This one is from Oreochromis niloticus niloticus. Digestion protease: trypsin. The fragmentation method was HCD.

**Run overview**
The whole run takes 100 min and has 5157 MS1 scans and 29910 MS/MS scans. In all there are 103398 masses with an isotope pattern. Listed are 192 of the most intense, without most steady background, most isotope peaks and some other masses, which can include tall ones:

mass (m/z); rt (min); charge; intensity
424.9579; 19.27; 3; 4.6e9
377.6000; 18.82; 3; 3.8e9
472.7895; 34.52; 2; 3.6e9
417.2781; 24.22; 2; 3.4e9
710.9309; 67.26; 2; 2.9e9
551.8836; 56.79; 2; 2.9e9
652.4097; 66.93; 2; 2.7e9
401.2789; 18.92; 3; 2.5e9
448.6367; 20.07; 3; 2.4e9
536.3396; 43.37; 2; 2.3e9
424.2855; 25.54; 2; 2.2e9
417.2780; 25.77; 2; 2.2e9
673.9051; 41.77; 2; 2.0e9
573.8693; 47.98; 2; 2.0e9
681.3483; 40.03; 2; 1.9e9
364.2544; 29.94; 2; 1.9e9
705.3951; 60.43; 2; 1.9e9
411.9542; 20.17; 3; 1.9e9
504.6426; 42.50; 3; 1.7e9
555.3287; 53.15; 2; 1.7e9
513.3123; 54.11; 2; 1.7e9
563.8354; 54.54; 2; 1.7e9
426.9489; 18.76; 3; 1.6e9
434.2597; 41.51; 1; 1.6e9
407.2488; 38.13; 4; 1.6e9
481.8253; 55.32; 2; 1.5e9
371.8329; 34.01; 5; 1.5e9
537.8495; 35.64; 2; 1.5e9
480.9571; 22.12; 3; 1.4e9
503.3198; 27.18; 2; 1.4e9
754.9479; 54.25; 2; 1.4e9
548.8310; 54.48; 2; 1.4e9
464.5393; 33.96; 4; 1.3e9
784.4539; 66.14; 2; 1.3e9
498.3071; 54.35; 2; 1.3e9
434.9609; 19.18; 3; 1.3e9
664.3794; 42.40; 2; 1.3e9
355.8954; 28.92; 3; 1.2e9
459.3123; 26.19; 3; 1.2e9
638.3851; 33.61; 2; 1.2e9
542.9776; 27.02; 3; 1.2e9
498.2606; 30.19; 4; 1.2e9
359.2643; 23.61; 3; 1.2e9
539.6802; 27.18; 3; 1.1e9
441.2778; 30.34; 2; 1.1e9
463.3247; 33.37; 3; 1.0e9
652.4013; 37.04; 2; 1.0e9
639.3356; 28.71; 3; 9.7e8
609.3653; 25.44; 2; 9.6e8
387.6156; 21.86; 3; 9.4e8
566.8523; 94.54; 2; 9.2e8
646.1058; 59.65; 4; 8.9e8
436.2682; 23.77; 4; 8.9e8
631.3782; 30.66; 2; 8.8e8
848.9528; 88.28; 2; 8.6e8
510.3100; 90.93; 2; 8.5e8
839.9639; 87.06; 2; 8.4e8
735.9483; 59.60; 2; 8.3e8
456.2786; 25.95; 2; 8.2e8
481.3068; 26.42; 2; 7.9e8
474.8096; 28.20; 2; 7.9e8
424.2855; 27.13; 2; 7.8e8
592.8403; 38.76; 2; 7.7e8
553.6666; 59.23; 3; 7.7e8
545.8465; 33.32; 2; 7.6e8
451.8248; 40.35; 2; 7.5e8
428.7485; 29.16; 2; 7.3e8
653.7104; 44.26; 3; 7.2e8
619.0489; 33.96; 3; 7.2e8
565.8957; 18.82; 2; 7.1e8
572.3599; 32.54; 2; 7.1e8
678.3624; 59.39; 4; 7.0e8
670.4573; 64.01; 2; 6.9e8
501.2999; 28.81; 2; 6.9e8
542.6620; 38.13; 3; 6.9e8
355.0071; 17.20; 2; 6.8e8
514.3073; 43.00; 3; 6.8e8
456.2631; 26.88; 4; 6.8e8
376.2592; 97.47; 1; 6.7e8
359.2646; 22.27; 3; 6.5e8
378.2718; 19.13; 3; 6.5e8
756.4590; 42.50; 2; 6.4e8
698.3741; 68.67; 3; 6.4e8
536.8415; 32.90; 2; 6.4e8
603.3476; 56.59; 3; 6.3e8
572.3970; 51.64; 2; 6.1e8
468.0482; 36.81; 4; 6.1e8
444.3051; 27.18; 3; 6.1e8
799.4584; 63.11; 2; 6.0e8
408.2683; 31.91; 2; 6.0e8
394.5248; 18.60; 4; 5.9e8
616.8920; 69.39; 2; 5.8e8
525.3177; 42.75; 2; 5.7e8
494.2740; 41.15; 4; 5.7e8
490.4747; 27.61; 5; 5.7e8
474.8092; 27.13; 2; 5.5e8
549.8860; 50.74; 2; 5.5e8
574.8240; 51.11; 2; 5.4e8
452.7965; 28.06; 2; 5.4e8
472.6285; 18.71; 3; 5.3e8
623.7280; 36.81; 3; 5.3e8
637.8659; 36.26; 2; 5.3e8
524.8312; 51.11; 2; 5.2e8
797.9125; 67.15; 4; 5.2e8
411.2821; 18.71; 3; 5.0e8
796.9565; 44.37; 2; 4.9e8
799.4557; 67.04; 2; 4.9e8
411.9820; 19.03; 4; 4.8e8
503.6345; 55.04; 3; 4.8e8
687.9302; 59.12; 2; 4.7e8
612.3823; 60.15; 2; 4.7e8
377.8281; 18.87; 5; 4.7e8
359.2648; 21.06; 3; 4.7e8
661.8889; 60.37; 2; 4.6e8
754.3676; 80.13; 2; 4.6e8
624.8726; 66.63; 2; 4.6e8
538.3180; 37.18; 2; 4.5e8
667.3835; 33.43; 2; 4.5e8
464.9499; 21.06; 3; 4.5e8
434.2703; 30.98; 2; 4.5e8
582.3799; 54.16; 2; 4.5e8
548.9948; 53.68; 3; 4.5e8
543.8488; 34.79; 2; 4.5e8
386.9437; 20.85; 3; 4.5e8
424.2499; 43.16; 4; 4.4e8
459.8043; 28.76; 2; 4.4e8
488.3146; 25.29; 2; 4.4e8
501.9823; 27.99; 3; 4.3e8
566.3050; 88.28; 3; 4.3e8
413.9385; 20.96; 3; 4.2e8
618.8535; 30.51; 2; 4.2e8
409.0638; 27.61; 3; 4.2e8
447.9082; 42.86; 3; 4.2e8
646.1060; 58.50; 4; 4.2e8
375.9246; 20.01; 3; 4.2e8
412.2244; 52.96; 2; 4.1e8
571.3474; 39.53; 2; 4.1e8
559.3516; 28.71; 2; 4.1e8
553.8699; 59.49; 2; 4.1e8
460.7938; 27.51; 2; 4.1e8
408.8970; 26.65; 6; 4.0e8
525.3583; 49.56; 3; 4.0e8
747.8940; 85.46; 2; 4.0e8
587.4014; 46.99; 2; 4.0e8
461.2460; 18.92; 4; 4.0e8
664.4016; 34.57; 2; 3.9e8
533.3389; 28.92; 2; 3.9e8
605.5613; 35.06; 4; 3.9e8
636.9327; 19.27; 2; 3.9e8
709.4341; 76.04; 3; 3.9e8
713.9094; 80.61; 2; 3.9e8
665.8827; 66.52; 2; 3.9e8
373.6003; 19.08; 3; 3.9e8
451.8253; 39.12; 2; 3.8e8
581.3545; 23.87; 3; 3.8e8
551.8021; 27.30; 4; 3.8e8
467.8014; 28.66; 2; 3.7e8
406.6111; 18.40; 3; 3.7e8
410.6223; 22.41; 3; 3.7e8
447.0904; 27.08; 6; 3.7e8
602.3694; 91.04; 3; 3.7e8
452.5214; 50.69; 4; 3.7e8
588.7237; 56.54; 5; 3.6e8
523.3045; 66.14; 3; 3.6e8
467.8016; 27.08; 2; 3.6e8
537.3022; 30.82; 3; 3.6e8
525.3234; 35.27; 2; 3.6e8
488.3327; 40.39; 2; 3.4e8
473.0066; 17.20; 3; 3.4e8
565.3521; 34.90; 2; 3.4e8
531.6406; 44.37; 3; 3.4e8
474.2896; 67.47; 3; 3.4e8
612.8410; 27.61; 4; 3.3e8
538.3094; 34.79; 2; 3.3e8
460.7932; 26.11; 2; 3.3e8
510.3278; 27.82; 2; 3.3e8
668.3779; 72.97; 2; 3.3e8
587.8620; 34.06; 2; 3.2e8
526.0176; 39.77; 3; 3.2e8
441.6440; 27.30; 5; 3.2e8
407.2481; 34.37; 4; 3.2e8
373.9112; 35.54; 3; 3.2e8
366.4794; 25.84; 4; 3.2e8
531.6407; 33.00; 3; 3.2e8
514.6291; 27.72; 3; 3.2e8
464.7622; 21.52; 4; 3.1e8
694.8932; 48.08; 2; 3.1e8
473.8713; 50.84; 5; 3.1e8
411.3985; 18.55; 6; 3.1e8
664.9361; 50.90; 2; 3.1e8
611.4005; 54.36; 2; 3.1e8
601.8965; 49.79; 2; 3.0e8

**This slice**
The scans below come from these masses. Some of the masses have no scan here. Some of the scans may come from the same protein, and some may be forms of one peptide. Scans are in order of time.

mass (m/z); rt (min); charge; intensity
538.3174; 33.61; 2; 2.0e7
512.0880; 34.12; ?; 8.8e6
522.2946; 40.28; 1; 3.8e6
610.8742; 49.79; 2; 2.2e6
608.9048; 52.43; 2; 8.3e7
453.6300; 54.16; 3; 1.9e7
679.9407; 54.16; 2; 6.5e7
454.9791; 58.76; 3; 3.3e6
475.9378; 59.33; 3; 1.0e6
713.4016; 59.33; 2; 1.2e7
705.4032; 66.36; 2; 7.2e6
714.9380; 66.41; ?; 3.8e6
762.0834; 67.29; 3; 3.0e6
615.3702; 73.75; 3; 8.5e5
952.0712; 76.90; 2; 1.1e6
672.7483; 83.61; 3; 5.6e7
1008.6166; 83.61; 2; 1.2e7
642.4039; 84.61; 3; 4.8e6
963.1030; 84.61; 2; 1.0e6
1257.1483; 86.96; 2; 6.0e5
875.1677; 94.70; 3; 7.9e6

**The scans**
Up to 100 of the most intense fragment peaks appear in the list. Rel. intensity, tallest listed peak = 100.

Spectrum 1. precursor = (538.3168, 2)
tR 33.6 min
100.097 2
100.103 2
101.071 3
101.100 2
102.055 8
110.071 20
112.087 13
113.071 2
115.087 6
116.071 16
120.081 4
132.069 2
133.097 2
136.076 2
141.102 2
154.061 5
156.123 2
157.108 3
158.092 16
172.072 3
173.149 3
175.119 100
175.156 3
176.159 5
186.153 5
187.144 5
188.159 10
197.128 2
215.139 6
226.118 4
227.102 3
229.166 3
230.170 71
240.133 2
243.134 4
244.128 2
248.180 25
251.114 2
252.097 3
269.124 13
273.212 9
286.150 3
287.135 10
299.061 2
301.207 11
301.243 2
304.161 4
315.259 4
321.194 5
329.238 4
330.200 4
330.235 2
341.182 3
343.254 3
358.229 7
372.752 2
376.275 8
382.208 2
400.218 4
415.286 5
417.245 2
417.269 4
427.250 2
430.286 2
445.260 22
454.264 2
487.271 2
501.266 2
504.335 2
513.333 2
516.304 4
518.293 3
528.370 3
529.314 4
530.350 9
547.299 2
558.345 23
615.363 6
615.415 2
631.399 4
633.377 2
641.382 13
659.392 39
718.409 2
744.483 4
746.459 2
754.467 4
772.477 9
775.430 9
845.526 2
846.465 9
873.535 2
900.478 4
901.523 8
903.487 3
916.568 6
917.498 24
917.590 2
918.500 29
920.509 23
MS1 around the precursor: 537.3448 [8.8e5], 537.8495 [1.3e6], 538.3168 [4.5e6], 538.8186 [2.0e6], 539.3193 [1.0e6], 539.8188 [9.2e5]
Annotated peaks:
175.119,y(1) +R
304.161,y(2) +E
417.245,y(3) +I
518.293,y(4) +T
718.409,y(6) +SI
775.430,y(7) +G
301.207,b(1) +[TMT6plex]-A
358.229,b(2) +G
445.260,b(3) +S
558.345,b(4) +I
659.392,b(5) +T
772.477,b(6) +I
901.523,b(7) +E
157.108,y(1)-H2O
158.092,y(1)-NH3
286.150,y(2)-H2O
287.135,y(2)-NH3
400.218,y(3)-NH3
501.266,y(4)-NH3
427.250,b(3)-H2O
641.382,b(5)-H2O
754.467,b(6)-H2O
273.212,a(1)
330.235,a(2)
417.269,a(3)
530.350,a(4)
631.399,a(5)
744.483,a(6)
529.314,precursor-H2O^2+
187.144,int(IT-CO)
197.128,int(IT-H2O)
215.139,int(IT)
243.134,int(IE)
102.055,imm E
112.087,imm R-NH3
230.170,tag ion
Peptide call: [TMT6plex]-AGSITIER (high, 99%)

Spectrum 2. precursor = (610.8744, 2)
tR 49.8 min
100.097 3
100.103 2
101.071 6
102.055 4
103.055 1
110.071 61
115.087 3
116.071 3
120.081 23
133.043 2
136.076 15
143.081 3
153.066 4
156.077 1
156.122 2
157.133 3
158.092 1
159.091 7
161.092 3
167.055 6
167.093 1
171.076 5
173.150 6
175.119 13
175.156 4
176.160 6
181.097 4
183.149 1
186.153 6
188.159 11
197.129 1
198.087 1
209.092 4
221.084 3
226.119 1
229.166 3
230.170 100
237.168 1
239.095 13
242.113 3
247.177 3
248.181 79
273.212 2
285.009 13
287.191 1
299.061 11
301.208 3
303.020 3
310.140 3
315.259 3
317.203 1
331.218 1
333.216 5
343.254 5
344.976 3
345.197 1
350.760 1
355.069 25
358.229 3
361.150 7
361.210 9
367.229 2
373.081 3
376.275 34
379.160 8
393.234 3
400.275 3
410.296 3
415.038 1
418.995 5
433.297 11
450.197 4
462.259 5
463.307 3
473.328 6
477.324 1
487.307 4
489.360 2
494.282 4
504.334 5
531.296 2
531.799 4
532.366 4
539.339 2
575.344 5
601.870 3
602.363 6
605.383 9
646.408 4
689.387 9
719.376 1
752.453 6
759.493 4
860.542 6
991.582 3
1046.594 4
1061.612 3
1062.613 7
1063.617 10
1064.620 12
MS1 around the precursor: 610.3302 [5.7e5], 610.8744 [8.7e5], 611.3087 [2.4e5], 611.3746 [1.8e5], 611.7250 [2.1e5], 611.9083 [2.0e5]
Annotated peaks:
376.275,y(1) +K[TMT6plex]
433.297,y(2) +G
532.366,y(3) +V
646.408,y(4) +N
759.493,y(5) +L
860.542,y(6) +T
361.210,b(1) +[TMT6plex]-M
462.259,b(2) +T
575.344,b(3) +L
689.387,b(4) +N
333.216,a(1)
601.870,precursor-H2O^2+
602.363,precursor-NH3^2+
230.170,tag ion
Peptide call: [TMT6plex]-MTLNVGK[TMT6plex] (fairly high, 90%)

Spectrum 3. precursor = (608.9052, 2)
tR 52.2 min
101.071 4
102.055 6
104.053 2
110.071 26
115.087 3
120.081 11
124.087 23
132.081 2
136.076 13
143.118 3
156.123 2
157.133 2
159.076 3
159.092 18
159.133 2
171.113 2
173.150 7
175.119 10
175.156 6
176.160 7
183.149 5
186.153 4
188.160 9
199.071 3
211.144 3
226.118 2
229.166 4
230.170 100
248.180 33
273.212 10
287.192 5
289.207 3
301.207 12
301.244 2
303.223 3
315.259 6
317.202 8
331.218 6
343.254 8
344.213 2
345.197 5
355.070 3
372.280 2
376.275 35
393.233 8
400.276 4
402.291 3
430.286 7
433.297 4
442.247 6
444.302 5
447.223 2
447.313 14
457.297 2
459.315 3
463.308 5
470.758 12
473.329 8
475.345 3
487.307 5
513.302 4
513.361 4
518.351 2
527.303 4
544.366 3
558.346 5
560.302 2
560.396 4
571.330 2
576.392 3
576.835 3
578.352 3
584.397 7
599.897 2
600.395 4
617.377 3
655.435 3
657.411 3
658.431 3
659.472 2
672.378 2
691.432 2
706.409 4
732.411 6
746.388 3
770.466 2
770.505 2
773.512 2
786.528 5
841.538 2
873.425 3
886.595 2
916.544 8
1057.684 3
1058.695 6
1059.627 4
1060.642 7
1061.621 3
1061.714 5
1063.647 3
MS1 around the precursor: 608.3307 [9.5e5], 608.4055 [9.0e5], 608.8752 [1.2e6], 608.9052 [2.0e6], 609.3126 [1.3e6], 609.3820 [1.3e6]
Annotated peaks:
376.275,y(1) +K[TMT6plex]
447.313,y(2) +A
560.396,y(3) +L
659.472,y(4) +V
773.512,y(5) +N
886.595,y(6) +L
331.218,b(1) +[TMT6plex]-T
444.302,b(2) +L
558.346,b(3) +N
657.411,b(4) +V
770.505,b(5) +L
841.538,b(6) +A
430.286,y(2)-NH3
303.223,a(1)
599.897,precursor-H2O^2+
600.395,precursor-NH3^2+
230.170,tag ion
Peptide call: [TMT6plex]-TLNVLAK[TMT6plex] (medium, 75%)
Probable second peptide in the scan: [TMT6plex]-GILAADESTGTMAK[TMT6plex] (3+, m/z 608.34): b(2) 400.276, b(3) 513.361, y(3) 578.352, b(4) 584.397, b(5) 655.435, b(6) 770.466

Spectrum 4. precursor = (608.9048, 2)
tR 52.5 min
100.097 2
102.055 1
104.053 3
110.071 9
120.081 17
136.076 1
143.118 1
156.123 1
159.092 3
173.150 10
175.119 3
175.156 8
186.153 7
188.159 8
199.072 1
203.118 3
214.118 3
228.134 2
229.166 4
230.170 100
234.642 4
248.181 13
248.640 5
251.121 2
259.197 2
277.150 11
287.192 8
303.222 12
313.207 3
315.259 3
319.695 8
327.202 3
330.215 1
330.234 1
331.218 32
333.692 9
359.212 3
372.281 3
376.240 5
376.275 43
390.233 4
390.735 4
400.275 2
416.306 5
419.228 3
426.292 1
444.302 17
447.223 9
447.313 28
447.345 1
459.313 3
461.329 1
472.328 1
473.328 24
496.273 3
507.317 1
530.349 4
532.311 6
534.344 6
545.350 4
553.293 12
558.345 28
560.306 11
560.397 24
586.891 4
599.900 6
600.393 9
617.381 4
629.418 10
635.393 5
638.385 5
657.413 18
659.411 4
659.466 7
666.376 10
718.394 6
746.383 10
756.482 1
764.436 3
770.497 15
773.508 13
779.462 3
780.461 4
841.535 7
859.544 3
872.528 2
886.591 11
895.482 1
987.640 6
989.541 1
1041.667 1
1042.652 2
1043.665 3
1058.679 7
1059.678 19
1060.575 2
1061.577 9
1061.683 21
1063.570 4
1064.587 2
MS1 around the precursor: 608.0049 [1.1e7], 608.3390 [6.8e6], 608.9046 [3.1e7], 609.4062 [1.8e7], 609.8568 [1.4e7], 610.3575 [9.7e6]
Annotated peaks:
376.275,y(1) +K[TMT6plex]
447.313,y(2) +A
560.397,y(3) +L
659.466,y(4) +V
330.234,y(4)^2+
773.508,y(5) +N
886.591,y(6) +L
331.218,b(1) +[TMT6plex]-T
444.302,b(2) +L
558.345,b(3) +N
657.413,b(4) +V
770.497,b(5) +L
841.535,b(6) +A
756.482,y(5)-NH3
426.292,b(2)-H2O
303.222,a(1)
416.306,a(2)
530.349,a(3)
629.418,a(4)
599.900,precursor-H2O^2+
600.393,precursor-NH3^2+
327.202,int(LNV)
230.170,tag ion
Peptide call: [TMT6plex]-TLNVLAK[TMT6plex] (fairly high, 85%)

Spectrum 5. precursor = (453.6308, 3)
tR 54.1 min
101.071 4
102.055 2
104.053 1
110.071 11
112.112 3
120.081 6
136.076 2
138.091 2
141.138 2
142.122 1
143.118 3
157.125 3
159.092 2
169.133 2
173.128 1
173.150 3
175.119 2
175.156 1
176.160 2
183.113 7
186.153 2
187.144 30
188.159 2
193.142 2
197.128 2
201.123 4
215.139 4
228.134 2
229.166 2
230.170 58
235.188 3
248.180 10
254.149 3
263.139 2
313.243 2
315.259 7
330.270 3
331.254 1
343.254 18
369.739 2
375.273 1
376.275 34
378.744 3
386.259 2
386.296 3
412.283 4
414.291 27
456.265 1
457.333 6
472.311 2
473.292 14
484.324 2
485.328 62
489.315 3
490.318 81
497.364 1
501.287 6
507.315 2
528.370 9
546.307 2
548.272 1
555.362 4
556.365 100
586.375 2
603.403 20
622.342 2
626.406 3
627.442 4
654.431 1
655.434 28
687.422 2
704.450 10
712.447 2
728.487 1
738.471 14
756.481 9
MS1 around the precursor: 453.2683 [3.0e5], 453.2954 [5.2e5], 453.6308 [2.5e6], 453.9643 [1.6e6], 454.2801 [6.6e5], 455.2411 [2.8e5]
Annotated peaks:
376.275,y(1) +K[TMT6plex]
490.318,y(2) +N
603.403,y(3) +L
704.450,y(4) +T
343.254,b(1) +[TMT6plex]-L
414.291,b(2) +A
485.328,b(3) +A
556.365,b(4) +A
655.434,b(5) +V
756.481,b(6) +T
472.311,y(2)-H2O
586.375,y(3)-NH3
687.422,y(4)-NH3
738.471,b(6)-H2O
315.259,a(1)
386.296,a(2)
457.333,a(3)
528.370,a(4)
627.442,a(5)
728.487,a(6)
173.128,int(VT-CO)
183.113,int(VT-H2O)
187.144,int(TL-CO)
197.128,int(TL-H2O)
201.123,int(VT)
215.139,int(TL)
228.134,int(LN)
230.170,tag ion
Peptide call: [TMT6plex]-LAAAVTLNK[TMT6plex] (high, 99%)

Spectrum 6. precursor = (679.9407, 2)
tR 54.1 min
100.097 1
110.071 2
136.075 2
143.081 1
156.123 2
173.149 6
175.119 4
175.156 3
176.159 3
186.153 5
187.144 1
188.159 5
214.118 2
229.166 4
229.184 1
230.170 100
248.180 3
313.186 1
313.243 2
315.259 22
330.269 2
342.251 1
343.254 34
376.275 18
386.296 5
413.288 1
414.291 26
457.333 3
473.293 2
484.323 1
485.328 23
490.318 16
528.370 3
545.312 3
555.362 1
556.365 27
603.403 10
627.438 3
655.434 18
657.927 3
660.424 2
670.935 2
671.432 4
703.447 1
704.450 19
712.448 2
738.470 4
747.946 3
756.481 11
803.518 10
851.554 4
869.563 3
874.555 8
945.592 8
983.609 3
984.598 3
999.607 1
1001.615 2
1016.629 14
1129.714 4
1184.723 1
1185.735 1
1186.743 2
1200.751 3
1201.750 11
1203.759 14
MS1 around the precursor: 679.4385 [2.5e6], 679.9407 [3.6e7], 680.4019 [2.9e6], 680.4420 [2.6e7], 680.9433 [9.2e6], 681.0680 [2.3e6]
The same neutral mass as scan 5, in a different charge state and at about the same time. Shared peaks include that scan's b(3), b(4), b(5), b(6), y(1), y(2), y(3) and y(4).
Annotated peaks:
376.275,y(1) +K[TMT6plex]
490.318,y(2) +N
603.403,y(3) +L
704.450,y(4) +T
803.518,y(5) +V
874.555,y(6) +A
945.592,y(7) +A
1016.629,y(8) +A
343.254,b(1) +[TMT6plex]-L
414.291,b(2) +A
485.328,b(3) +A
556.365,b(4) +A
655.434,b(5) +V
756.481,b(6) +T
869.563,b(7) +L
983.609,b(8) +N
999.607,y(8)-NH3
738.470,b(6)-H2O
851.554,b(7)-H2O
315.259,a(1)
386.296,a(2)
457.333,a(3)
528.370,a(4)
627.438,a(5)
670.935,precursor-H2O^2+
671.432,precursor-NH3^2+
143.081,int(AA)
214.118,int(AAA)
313.186,int(AAAV)
230.170,tag ion
Peptide call: [TMT6plex]-LAAAVTLNK[TMT6plex] (high, 99%)

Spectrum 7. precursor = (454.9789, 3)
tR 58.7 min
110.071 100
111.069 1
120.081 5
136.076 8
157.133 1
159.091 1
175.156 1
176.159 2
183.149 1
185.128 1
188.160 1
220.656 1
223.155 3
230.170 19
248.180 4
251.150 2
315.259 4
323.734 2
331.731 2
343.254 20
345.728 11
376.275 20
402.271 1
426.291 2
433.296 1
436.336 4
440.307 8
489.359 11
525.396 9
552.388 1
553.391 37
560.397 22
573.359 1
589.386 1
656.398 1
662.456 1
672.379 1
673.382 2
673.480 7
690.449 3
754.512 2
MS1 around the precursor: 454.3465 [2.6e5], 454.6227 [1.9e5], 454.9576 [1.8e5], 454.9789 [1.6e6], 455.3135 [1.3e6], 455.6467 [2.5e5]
Annotated peaks:
376.275,y(1) +K[TMT6plex]
489.359,y(2) +I
560.397,y(3) +A
673.480,y(4) +I
343.254,b(1) +[TMT6plex]-L
440.307,b(2) +P
553.391,b(3) +I
690.449,b(4) +H
345.728,b(4)^2+
402.271,b(5)^2+ +I
315.259,a(1)
525.396,a(3)
662.456,a(4)
157.133,int(IA-CO)
185.128,int(IA)
223.155,int(IH-CO)
251.150,int(IH)
110.071,imm H
230.170,tag ion
Peptide call: [TMT6plex]-LPIHIAIK[TMT6plex] (high, 99%)

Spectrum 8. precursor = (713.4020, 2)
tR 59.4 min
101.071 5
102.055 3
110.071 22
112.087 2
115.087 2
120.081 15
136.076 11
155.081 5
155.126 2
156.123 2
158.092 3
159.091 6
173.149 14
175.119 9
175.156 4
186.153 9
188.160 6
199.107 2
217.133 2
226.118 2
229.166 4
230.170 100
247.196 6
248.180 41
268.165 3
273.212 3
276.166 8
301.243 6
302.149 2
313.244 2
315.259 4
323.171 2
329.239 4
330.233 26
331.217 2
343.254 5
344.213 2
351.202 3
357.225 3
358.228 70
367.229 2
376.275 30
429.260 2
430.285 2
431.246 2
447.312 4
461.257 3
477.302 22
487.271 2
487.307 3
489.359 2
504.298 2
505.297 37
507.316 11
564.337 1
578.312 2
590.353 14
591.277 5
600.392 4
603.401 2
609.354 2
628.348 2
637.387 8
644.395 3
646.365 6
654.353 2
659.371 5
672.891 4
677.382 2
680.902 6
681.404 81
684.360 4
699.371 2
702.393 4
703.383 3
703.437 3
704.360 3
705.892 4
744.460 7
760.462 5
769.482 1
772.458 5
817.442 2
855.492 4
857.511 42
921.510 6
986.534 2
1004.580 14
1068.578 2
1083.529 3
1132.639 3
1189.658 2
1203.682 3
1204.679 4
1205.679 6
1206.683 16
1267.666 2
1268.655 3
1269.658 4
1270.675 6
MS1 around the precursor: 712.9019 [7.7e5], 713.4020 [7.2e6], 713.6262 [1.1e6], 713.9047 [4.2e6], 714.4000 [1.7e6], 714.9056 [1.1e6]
Annotated peaks:
376.275,y(1) +K[TMT6plex]
507.316,y(2) +M
654.353,y(3) +M[Oxidation]
921.510,y(6) +PGL
461.257,y(6)^2+
1068.578,y(7) +F
358.228,b(1) +[TMT6plex]-Q
505.297,b(2) +F
659.371,b(4) +PG
772.458,b(5) +L
590.353,y(3)-CH4SO
703.437,y(4)-CH4SO
760.462,y(5)-CH4SO
857.511,y(6)-CH4SO
429.260,y(6)-CH4SO^2+
1004.580,y(7)-CH4SO
855.492,b(6)-CH4SO
986.534,b(7)-CH4SO
330.233,a(1)
477.302,a(2)
744.460,a(5)
681.404,precursor-CH4SO^2+
268.165,int(PGL)
302.149,int(FPG)
101.071,imm Q
120.081,imm F
230.170,tag ion
Peptide call: [TMT6plex]-QFPGLM[Oxidation]MK[TMT6plex] (high, 98%)

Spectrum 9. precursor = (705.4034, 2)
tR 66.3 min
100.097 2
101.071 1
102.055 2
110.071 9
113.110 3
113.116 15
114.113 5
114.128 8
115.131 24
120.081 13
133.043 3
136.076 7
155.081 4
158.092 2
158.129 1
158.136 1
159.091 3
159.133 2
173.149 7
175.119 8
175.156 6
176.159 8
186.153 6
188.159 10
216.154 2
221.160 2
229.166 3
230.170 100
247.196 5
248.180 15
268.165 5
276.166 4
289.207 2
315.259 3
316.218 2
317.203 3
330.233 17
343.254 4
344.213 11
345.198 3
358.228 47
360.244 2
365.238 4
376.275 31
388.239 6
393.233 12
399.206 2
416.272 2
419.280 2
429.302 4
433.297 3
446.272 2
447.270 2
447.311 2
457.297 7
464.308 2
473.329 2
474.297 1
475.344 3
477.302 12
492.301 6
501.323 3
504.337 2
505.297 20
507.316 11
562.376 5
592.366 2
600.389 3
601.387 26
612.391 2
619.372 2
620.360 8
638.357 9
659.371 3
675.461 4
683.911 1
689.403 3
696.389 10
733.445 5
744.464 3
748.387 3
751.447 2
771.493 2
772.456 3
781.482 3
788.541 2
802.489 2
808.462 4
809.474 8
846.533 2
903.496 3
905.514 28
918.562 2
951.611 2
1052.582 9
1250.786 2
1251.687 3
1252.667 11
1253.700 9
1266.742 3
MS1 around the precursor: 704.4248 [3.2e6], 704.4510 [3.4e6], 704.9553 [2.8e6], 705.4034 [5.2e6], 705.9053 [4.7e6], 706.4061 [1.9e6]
Relative to scan 8, the neutral mass is about 16.00 Da lighter. The peaks in common include that scan's b(1), b(2), b(4), b(5), y(1) and y(2). Moved by the same mass: that scan's y(3) to 638.357, y(6) to 905.514, y(7) to 1052.582.
Annotated peaks:
376.275,y(1) +K[TMT6plex]
507.316,y(2) +M
638.357,y(3) +M
751.447,y(4) +L
808.462,y(5) +G
905.514,y(6) +P
1052.582,y(7) +F
358.228,b(1) +[TMT6plex]-Q
505.297,b(2) +F
659.371,b(4) +PG
772.456,b(5) +L
903.496,b(6) +M
330.233,a(1)
477.302,a(2)
744.464,a(5)
268.165,int(PGL)
399.206,int(PGLM)
101.071,imm Q
120.081,imm F
230.170,tag ion
Peptide call: [TMT6plex]-QFPGLMMK[TMT6plex] (high, 99%)
Probable second peptide in the scan: [TMT6plex]-NLYIISVK[TMT6plex] (2+, m/z 704.45): b(2) 457.297, y(2) 475.344, y(3) 562.376, b(3) 620.360, y(4) 675.461, b(4) 733.445, y(5) 788.541, b(5) 846.533, y(6) 951.611

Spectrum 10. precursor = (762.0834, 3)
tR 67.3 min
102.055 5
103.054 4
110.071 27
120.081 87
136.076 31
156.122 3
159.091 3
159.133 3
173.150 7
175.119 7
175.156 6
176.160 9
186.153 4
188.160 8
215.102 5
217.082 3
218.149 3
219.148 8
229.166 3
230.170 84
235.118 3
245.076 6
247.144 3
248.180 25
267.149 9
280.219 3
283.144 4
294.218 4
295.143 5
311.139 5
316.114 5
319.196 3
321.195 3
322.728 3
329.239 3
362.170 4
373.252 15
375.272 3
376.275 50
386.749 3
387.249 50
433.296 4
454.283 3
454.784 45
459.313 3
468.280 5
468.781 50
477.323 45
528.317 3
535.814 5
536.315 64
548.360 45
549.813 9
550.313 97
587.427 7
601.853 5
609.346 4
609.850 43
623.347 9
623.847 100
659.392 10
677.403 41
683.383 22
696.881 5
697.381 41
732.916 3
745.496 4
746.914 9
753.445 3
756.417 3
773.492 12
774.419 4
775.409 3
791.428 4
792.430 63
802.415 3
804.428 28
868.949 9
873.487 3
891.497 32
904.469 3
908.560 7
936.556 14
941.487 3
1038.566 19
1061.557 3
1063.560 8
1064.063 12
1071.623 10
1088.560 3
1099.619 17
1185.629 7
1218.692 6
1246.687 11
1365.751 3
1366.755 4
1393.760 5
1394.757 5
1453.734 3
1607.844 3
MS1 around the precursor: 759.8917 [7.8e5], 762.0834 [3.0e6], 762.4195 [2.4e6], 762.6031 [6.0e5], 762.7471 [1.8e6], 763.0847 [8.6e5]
Annotated peaks:
376.275,y(1) +K[TMT6plex]
477.323,y(2) +T
548.360,y(3) +A
677.403,y(4) +E
792.430,y(5) +D
891.497,y(6) +V
1038.566,y(7) +F
1185.629,y(8) +F
587.427,b(1) +[TMT6plex]-K[TMT6plex]
294.218,b(1)^2+
322.728,b(2)^2+ +G
773.492,b(3) +E
387.249,b(3)^2+
936.556,b(4) +Y
468.781,b(4)^2+
1099.619,b(5) +Y
550.313,b(5)^2+
1246.687,b(6) +F
623.847,b(6)^2+
1393.760,b(7) +F
697.381,b(7)^2+
746.914,b(8)^2+ +V
1607.844,b(9) +D
804.428,b(9)^2+
868.949,b(10)^2+ +E
904.469,b(11)^2+ +A
459.313,y(2)-H2O
659.392,y(4)-H2O
774.419,y(5)-H2O
775.409,y(5)-NH3
873.487,y(6)-H2O
745.496,a(3)
908.560,a(4)
1071.623,a(5)
1218.692,a(6)
756.417,precursor-NH3^3+
215.102,int(VD)
217.082,int(DE-CO)
219.148,int(FV-CO)
245.076,int(DE)
247.144,int(FV)
267.149,int(FF-CO)
283.144,int(YF-CO)
295.143,int(FF)
311.139,int(YF)
316.114,int(DEA)
362.170,int(FVD)
102.055,imm E
120.081,imm F
136.076,imm Y
230.170,tag ion
1394.757,b(7) isotope
Peptide call: [TMT6plex]-K[TMT6plex]GEYYFFVDEATK[TMT6plex] (high, 99%)

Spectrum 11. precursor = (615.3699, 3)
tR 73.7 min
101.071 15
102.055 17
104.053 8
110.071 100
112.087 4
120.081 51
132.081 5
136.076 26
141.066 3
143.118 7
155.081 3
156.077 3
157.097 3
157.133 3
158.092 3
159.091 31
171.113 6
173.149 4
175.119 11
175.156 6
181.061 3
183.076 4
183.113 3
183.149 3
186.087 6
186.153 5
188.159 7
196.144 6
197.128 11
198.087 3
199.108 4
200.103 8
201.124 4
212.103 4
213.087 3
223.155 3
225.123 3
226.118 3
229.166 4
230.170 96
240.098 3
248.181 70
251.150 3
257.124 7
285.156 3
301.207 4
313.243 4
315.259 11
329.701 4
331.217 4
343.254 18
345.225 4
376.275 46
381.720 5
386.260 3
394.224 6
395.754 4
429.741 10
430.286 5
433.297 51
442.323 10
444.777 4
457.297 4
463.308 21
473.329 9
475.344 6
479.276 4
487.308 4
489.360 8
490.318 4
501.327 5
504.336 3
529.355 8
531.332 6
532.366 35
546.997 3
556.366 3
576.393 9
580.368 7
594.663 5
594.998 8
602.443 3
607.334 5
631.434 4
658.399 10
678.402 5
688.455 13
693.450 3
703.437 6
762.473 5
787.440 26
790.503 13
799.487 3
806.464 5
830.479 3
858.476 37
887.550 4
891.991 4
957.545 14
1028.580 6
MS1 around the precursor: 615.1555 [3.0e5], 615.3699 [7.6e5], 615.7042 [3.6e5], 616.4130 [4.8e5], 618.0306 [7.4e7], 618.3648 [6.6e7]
Annotated peaks:
376.275,y(1) +K[TMT6plex]
433.297,y(2) +G
532.366,y(3) +V
631.434,y(4) +V
688.455,y(5) +G
887.550,y(7) +AQ
343.254,b(1) +[TMT6plex]-L
430.286,b(2) +S
529.355,b(3) +V
658.399,b(4) +E
787.440,b(5) +E
858.476,b(6) +A
957.545,b(7) +V
1028.580,b(8) +A
799.487,y(6)-NH3
315.259,a(1)
830.479,a(6)
257.124,int(AQG)
285.156,int(QGV)
101.071,imm Q
102.055,imm E
230.170,tag ion
Peptide call: [TMT6plex]-LSVEEAVAQGVVGK[TMT6plex] (high, 99%)

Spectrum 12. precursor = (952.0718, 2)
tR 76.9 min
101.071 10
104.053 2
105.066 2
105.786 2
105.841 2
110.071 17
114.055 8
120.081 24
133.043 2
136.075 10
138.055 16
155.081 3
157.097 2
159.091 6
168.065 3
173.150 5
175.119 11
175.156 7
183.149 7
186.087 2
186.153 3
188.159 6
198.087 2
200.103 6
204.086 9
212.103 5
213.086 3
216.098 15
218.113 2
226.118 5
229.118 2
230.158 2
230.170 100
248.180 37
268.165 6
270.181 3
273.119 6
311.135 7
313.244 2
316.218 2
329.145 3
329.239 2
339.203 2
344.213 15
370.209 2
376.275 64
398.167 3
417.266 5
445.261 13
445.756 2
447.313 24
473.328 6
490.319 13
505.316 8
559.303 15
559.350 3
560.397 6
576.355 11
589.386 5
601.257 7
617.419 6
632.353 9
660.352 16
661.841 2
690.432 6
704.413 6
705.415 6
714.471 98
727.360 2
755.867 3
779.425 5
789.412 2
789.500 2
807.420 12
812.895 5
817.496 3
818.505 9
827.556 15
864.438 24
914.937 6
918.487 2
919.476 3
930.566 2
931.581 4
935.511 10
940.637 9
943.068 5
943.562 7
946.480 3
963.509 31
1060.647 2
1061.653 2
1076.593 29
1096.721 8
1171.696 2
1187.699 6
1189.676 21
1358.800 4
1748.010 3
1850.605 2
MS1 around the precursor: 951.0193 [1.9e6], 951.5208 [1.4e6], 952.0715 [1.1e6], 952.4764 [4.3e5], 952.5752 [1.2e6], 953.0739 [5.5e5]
Annotated peaks:
376.275,y(1) +K[TMT6plex]
447.313,y(2) +A
560.397,y(3) +I
617.419,y(4) +G
714.471,y(5) +P
827.556,y(6) +I
940.637,y(7) +I
1096.721,y(9) +GV
344.213,b(1) +[TMT6plex]-N
445.261,b(2) +T
559.303,b(3) +N
660.352,b(4) +T
807.420,b(5) +F
864.438,b(6) +G
963.509,b(7) +V
1076.593,b(8) +I
1189.676,b(9) +I
789.412,b(5)-H2O
946.480,b(7)-NH3
316.218,a(1)
417.266,a(2)
632.353,a(4)
779.425,a(5)
935.511,a(7)
943.068,precursor-H2O^2+
943.562,precursor-NH3^2+
155.081,int(PG)
157.097,int(GV)
198.087,int(TN-H2O)
216.098,int(TN)
268.165,int(IPG)
270.181,int(GVI)
339.203,int(PGIA)
120.081,imm F
230.170,tag ion
Peptide call: [TMT6plex]-NTNTFGVIIPGIAK[TMT6plex] (high, 99%)

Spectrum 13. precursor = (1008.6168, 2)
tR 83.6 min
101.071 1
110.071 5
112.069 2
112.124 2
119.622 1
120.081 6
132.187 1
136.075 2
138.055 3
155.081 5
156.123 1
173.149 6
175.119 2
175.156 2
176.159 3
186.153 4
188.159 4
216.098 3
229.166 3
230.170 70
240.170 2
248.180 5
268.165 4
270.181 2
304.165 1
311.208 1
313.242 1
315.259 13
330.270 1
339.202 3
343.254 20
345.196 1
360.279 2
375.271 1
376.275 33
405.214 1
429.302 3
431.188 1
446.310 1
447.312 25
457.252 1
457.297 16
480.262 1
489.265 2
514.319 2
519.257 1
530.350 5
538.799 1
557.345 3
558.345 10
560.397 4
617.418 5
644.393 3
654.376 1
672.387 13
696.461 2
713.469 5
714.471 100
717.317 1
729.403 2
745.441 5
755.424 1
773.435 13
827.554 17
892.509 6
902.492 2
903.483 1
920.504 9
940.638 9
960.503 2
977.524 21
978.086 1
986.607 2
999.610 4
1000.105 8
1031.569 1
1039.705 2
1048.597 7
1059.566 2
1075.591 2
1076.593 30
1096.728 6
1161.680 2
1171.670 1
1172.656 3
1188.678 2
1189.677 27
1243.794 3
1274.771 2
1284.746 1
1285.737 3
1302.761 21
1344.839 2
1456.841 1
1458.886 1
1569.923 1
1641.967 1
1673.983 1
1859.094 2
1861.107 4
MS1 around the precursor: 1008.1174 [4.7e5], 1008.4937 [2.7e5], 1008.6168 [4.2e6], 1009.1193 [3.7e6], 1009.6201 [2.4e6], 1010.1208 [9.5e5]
Against scan 12, this peptide measures about 113.09 Da heavier. Shared peaks include that scan's y(1), y(2), y(3), y(4), y(5), y(6), y(7) and y(9). Moved by the same mass: scan 12's b(1) to 457.297 (b(2) here), b(2) to 558.345 (b(3) here), b(3) to 672.387 (b(4) here), b(4) to 773.435 (b(5) here), b(5) to 920.504 (b(6) here).
Annotated peaks:
376.275,y(1) +K[TMT6plex]
447.312,y(2) +A
560.397,y(3) +I
617.418,y(4) +G
714.471,y(5) +P
827.554,y(6) +I
940.638,y(7) +I
1039.705,y(8) +V
1096.728,y(9) +G
1243.794,y(10) +F
1344.839,y(11) +T
1458.886,y(12) +N
1673.983,y(14) +NT
343.254,b(1) +[TMT6plex]-L
457.297,b(2) +N
558.345,b(3) +T
672.387,b(4) +N
773.435,b(5) +T
920.504,b(6) +F
977.524,b(7) +G
1076.593,b(8) +V
1189.677,b(9) +I
1302.761,b(10) +I
1456.841,b(12) +PG
1569.923,b(13) +I
654.376,b(4)-H2O
755.424,b(5)-H2O
902.492,b(6)-H2O
903.483,b(6)-NH3
960.503,b(7)-NH3
1059.566,b(8)-NH3
1171.670,b(9)-H2O
1172.656,b(9)-NH3
1284.746,b(10)-H2O
1285.737,b(10)-NH3
315.259,a(1)
429.302,a(2)
530.350,a(3)
644.393,a(4)
745.441,a(5)
892.509,a(6)
1048.597,a(8)
1161.680,a(9)
1274.771,a(10)
999.610,precursor-H2O^2+
1000.105,precursor-NH3^2+
155.081,int(PG)
216.098,int(NT)
268.165,int(IPG)
270.181,int(GVI)
304.165,int(FGV)
339.202,int(PGIA)
405.214,int(TFGV)
431.188,int(NTNT)
120.081,imm F
230.170,tag ion
Peptide call: [TMT6plex]-LNTNTFGVIIPGIAK[TMT6plex] (high, 99%)

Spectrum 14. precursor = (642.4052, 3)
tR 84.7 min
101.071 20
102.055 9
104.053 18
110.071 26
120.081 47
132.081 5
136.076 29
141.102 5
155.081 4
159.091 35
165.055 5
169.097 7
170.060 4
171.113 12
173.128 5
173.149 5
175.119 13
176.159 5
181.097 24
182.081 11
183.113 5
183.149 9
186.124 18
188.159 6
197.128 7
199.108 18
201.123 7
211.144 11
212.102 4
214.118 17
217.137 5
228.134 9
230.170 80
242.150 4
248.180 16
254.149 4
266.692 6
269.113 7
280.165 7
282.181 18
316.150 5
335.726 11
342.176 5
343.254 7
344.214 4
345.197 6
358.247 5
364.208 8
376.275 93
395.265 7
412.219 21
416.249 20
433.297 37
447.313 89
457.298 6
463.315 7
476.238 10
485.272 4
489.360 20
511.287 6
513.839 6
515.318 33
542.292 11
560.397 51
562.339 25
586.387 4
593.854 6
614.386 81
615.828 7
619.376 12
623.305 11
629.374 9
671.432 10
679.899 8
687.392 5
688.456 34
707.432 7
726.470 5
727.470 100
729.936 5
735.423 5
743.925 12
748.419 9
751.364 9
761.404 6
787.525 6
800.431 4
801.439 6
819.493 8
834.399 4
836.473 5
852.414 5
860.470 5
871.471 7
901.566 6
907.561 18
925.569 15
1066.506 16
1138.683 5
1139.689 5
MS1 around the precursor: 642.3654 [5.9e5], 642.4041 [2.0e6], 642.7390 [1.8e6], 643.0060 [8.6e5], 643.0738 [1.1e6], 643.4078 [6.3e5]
Annotated peaks:
376.275,y(1) +K[TMT6plex]
447.313,y(2) +A
560.397,y(3) +L
688.456,y(4) +Q
787.525,y(5) +V
901.566,y(6) +N
416.249,b(1) +[TMT6plex]-W
515.318,b(2) +V
614.386,b(3) +V
727.470,b(4) +I
925.569,b(6) +PT
1138.683,b(8) +VN
671.432,y(4)-NH3
907.561,b(6)-H2O
586.387,a(3)
171.113,int(PT-CO)
173.128,int(TV-CO)
181.097,int(PT-H2O)
183.113,int(TV-H2O)
183.149,int(IP-CO)
186.124,int(VN-CO)
199.108,int(PT)
201.123,int(TV)
211.144,int(IP)
214.118,int(VN)
228.134,int(VQ)
242.150,int(QL)
342.176,int(NVQ)
412.219,int(PTVN)
511.287,int(PTVNV)
101.071,imm Q
159.091,imm W
230.170,tag ion
1139.689,b(8) isotope
Peptide call: [TMT6plex]-WVVIPTVNVQLAK[TMT6plex] (high, 99%)

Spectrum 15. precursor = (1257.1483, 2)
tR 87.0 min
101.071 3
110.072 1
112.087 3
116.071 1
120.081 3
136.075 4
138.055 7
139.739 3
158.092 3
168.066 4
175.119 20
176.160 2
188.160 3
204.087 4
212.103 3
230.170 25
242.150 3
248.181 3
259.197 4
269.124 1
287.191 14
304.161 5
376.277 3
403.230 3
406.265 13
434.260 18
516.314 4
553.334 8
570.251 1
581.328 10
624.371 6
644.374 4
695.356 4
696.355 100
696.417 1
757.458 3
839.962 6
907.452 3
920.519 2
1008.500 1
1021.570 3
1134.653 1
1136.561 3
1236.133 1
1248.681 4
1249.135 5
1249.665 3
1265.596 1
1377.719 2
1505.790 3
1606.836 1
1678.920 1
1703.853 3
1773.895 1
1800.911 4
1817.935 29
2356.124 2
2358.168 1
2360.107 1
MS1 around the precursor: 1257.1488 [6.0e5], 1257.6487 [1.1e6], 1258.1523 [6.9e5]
Annotated peaks:
175.119,y(1) +R
304.161,y(2) +E
403.230,y(3) +V
516.314,y(4) +L
644.374,y(5) +Q
757.458,y(6) +L
920.519,y(7) +Y
1021.570,y(8) +T
1134.653,y(9) +L
1248.681,y(10) +N
1377.719,y(11) +E
1505.790,y(12) +Q
1606.836,y(13) +T
1817.935,y(15) +PN
287.191,b(1) +[TMT6plex]-G
434.260,b(2) +F
581.328,b(3) +F
696.355,b(4) +D
907.452,b(6) +PN
1008.500,b(7) +T
1136.561,b(8) +Q
1265.596,b(9) +E
158.092,y(1)-NH3
1703.853,y(14)-NH3
1800.911,y(15)-NH3
259.197,a(1)
406.265,a(2)
553.334,a(3)
212.103,int(PN)
242.150,int(LQ)
570.251,int(PNTQE)
101.071,imm Q
112.087,imm R-NH3
120.081,imm F
136.075,imm Y
230.170,tag ion
Peptide call: [TMT6plex]-GFFDPNTQENLTYLQLVER (high, 99%)

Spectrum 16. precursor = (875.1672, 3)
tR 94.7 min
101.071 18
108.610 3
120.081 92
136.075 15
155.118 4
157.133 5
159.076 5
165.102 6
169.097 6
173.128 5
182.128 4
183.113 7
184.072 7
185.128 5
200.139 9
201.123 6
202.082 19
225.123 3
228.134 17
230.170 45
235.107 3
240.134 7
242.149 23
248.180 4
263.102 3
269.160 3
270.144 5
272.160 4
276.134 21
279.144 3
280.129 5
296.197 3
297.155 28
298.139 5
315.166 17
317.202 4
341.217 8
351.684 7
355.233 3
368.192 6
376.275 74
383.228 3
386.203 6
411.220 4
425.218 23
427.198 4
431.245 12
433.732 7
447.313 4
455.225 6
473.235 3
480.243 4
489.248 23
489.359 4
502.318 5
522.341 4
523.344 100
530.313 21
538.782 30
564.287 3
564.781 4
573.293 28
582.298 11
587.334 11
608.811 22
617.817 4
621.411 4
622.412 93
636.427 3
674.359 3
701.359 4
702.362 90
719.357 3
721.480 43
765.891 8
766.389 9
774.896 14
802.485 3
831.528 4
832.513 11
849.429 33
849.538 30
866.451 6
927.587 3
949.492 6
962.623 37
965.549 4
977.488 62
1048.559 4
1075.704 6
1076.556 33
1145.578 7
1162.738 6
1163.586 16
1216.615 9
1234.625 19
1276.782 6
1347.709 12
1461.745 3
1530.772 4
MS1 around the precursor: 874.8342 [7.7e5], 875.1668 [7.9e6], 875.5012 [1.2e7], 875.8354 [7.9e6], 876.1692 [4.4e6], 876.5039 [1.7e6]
Annotated peaks:
376.275,y(1) +K[TMT6plex]
523.344,y(2) +F
622.412,y(3) +V
721.480,y(4) +V
849.538,y(5) +Q
962.623,y(6) +L
1075.704,y(7) +I
1162.738,y(8) +S
1276.782,y(9) +N
317.202,b(1) +[TMT6plex]-S
431.245,b(2) +N
530.313,b(3) +V
587.334,b(4) +G
702.362,b(5) +D
849.429,b(6) +F
977.488,b(7) +Q
1076.556,b(8) +V
1163.586,b(9) +S
1234.625,b(10) +A
1347.709,b(11) +L
1461.745,b(12) +N
832.513,y(5)-NH3
1145.578,b(9)-H2O
1216.615,b(10)-H2O
1530.772,b(13)-H2O
502.318,a(3)
949.492,a(7)
1048.559,a(8)
157.133,int(AL-CO)
159.076,int(SA)
173.128,int(SI-CO)
183.113,int(SI-H2O)
184.072,int(NS-H2O)
185.128,int(AL)
200.139,int(QV-CO)
201.123,int(SI)
202.082,int(NS)
228.134,int(QV)
235.107,int(DF-CO)
242.149,int(LQ)
263.102,int(DF)
272.160,int(SAL)
276.134,int(FQ)
297.155,int(QVS-H2O)
315.166,int(QVS)
341.217,int(LQV)
355.233,int(ILQ)
386.203,int(QVSA)
101.071,imm Q
120.081,imm F
230.170,tag ion
Peptide call: [TMT6plex]-SNVGDFQVSALNSILQVVFK[TMT6plex] (high, 99%)

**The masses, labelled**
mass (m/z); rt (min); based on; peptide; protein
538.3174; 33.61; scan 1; [TMT6plex]-AGSITIER; EPPK1
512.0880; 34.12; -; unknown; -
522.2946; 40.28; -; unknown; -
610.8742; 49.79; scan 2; [TMT6plex]-MTLNVGK[TMT6plex]; EPPK1
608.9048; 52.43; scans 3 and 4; [TMT6plex]-TLNVLAK[TMT6plex]; Bactericidal permeability-increasing protein (A0A669D5B2)
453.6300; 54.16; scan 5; [TMT6plex]-LAAAVTLNK[TMT6plex]; Bactericidal permeability-increasing protein (A0A669D5B2)
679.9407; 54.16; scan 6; [TMT6plex]-LAAAVTLNK[TMT6plex]; Bactericidal permeability-increasing protein (A0A669D5B2)
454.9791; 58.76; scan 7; [TMT6plex]-LPIHIAIK[TMT6plex]; EPPK1
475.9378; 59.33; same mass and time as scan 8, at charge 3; [TMT6plex]-QFPGLM[Oxidation]MK[TMT6plex]; Bactericidal permeability-increasing protein (A0A669D5B2)
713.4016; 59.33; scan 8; [TMT6plex]-QFPGLM[Oxidation]MK[TMT6plex]; Bactericidal permeability-increasing protein (A0A669D5B2)
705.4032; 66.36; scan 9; [TMT6plex]-QFPGLMMK[TMT6plex]; Bactericidal permeability-increasing protein (A0A669D5B2)
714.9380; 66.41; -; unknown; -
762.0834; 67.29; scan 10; [TMT6plex]-K[TMT6plex]GEYYFFVDEATK[TMT6plex]; EPPK1
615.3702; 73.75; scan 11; [TMT6plex]-LSVEEAVAQGVVGK[TMT6plex]; EPPK1
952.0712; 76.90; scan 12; [TMT6plex]-NTNTFGVIIPGIAK[TMT6plex]; Bactericidal permeability-increasing protein (A0A669D5B2)
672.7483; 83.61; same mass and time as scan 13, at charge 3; [TMT6plex]-LNTNTFGVIIPGIAK[TMT6plex]; Bactericidal permeability-increasing protein (A0A669D5B2)
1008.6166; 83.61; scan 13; [TMT6plex]-LNTNTFGVIIPGIAK[TMT6plex]; Bactericidal permeability-increasing protein (A0A669D5B2)
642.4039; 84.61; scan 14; [TMT6plex]-WVVIPTVNVQLAK[TMT6plex]; Bactericidal permeability-increasing protein (A0A669D5B2)
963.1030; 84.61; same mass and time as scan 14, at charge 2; [TMT6plex]-WVVIPTVNVQLAK[TMT6plex]; Bactericidal permeability-increasing protein (A0A669D5B2)
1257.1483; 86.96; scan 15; [TMT6plex]-GFFDPNTQENLTYLQLVER; EPPK1
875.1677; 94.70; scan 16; [TMT6plex]-SNVGDFQVSALNSILQVVFK[TMT6plex]; Bactericidal permeability-increasing protein (A0A669D5B2)

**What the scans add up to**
- Scans 1, 2, 7, 10, 11 and 15: 6 peptides of Epiplakin 1 (EPPK1, A0A669EMH9). These scans cover residues 1366-1373, 1447-1453, 1612-1625, 1751-1763, 2037-2055 and 2929-2936 of its 3952 residues.
- Scans 4, 5, 6, 8, 9, 12, 13, 14 and 16: 7 peptides of Bactericidal permeability-increasing protein (LOC100695019, A0A669D5B2). These scans cover residues 208-214, 309-331, 391-399 and 407-439 of its 472 residues. Scan 3 may belong here too.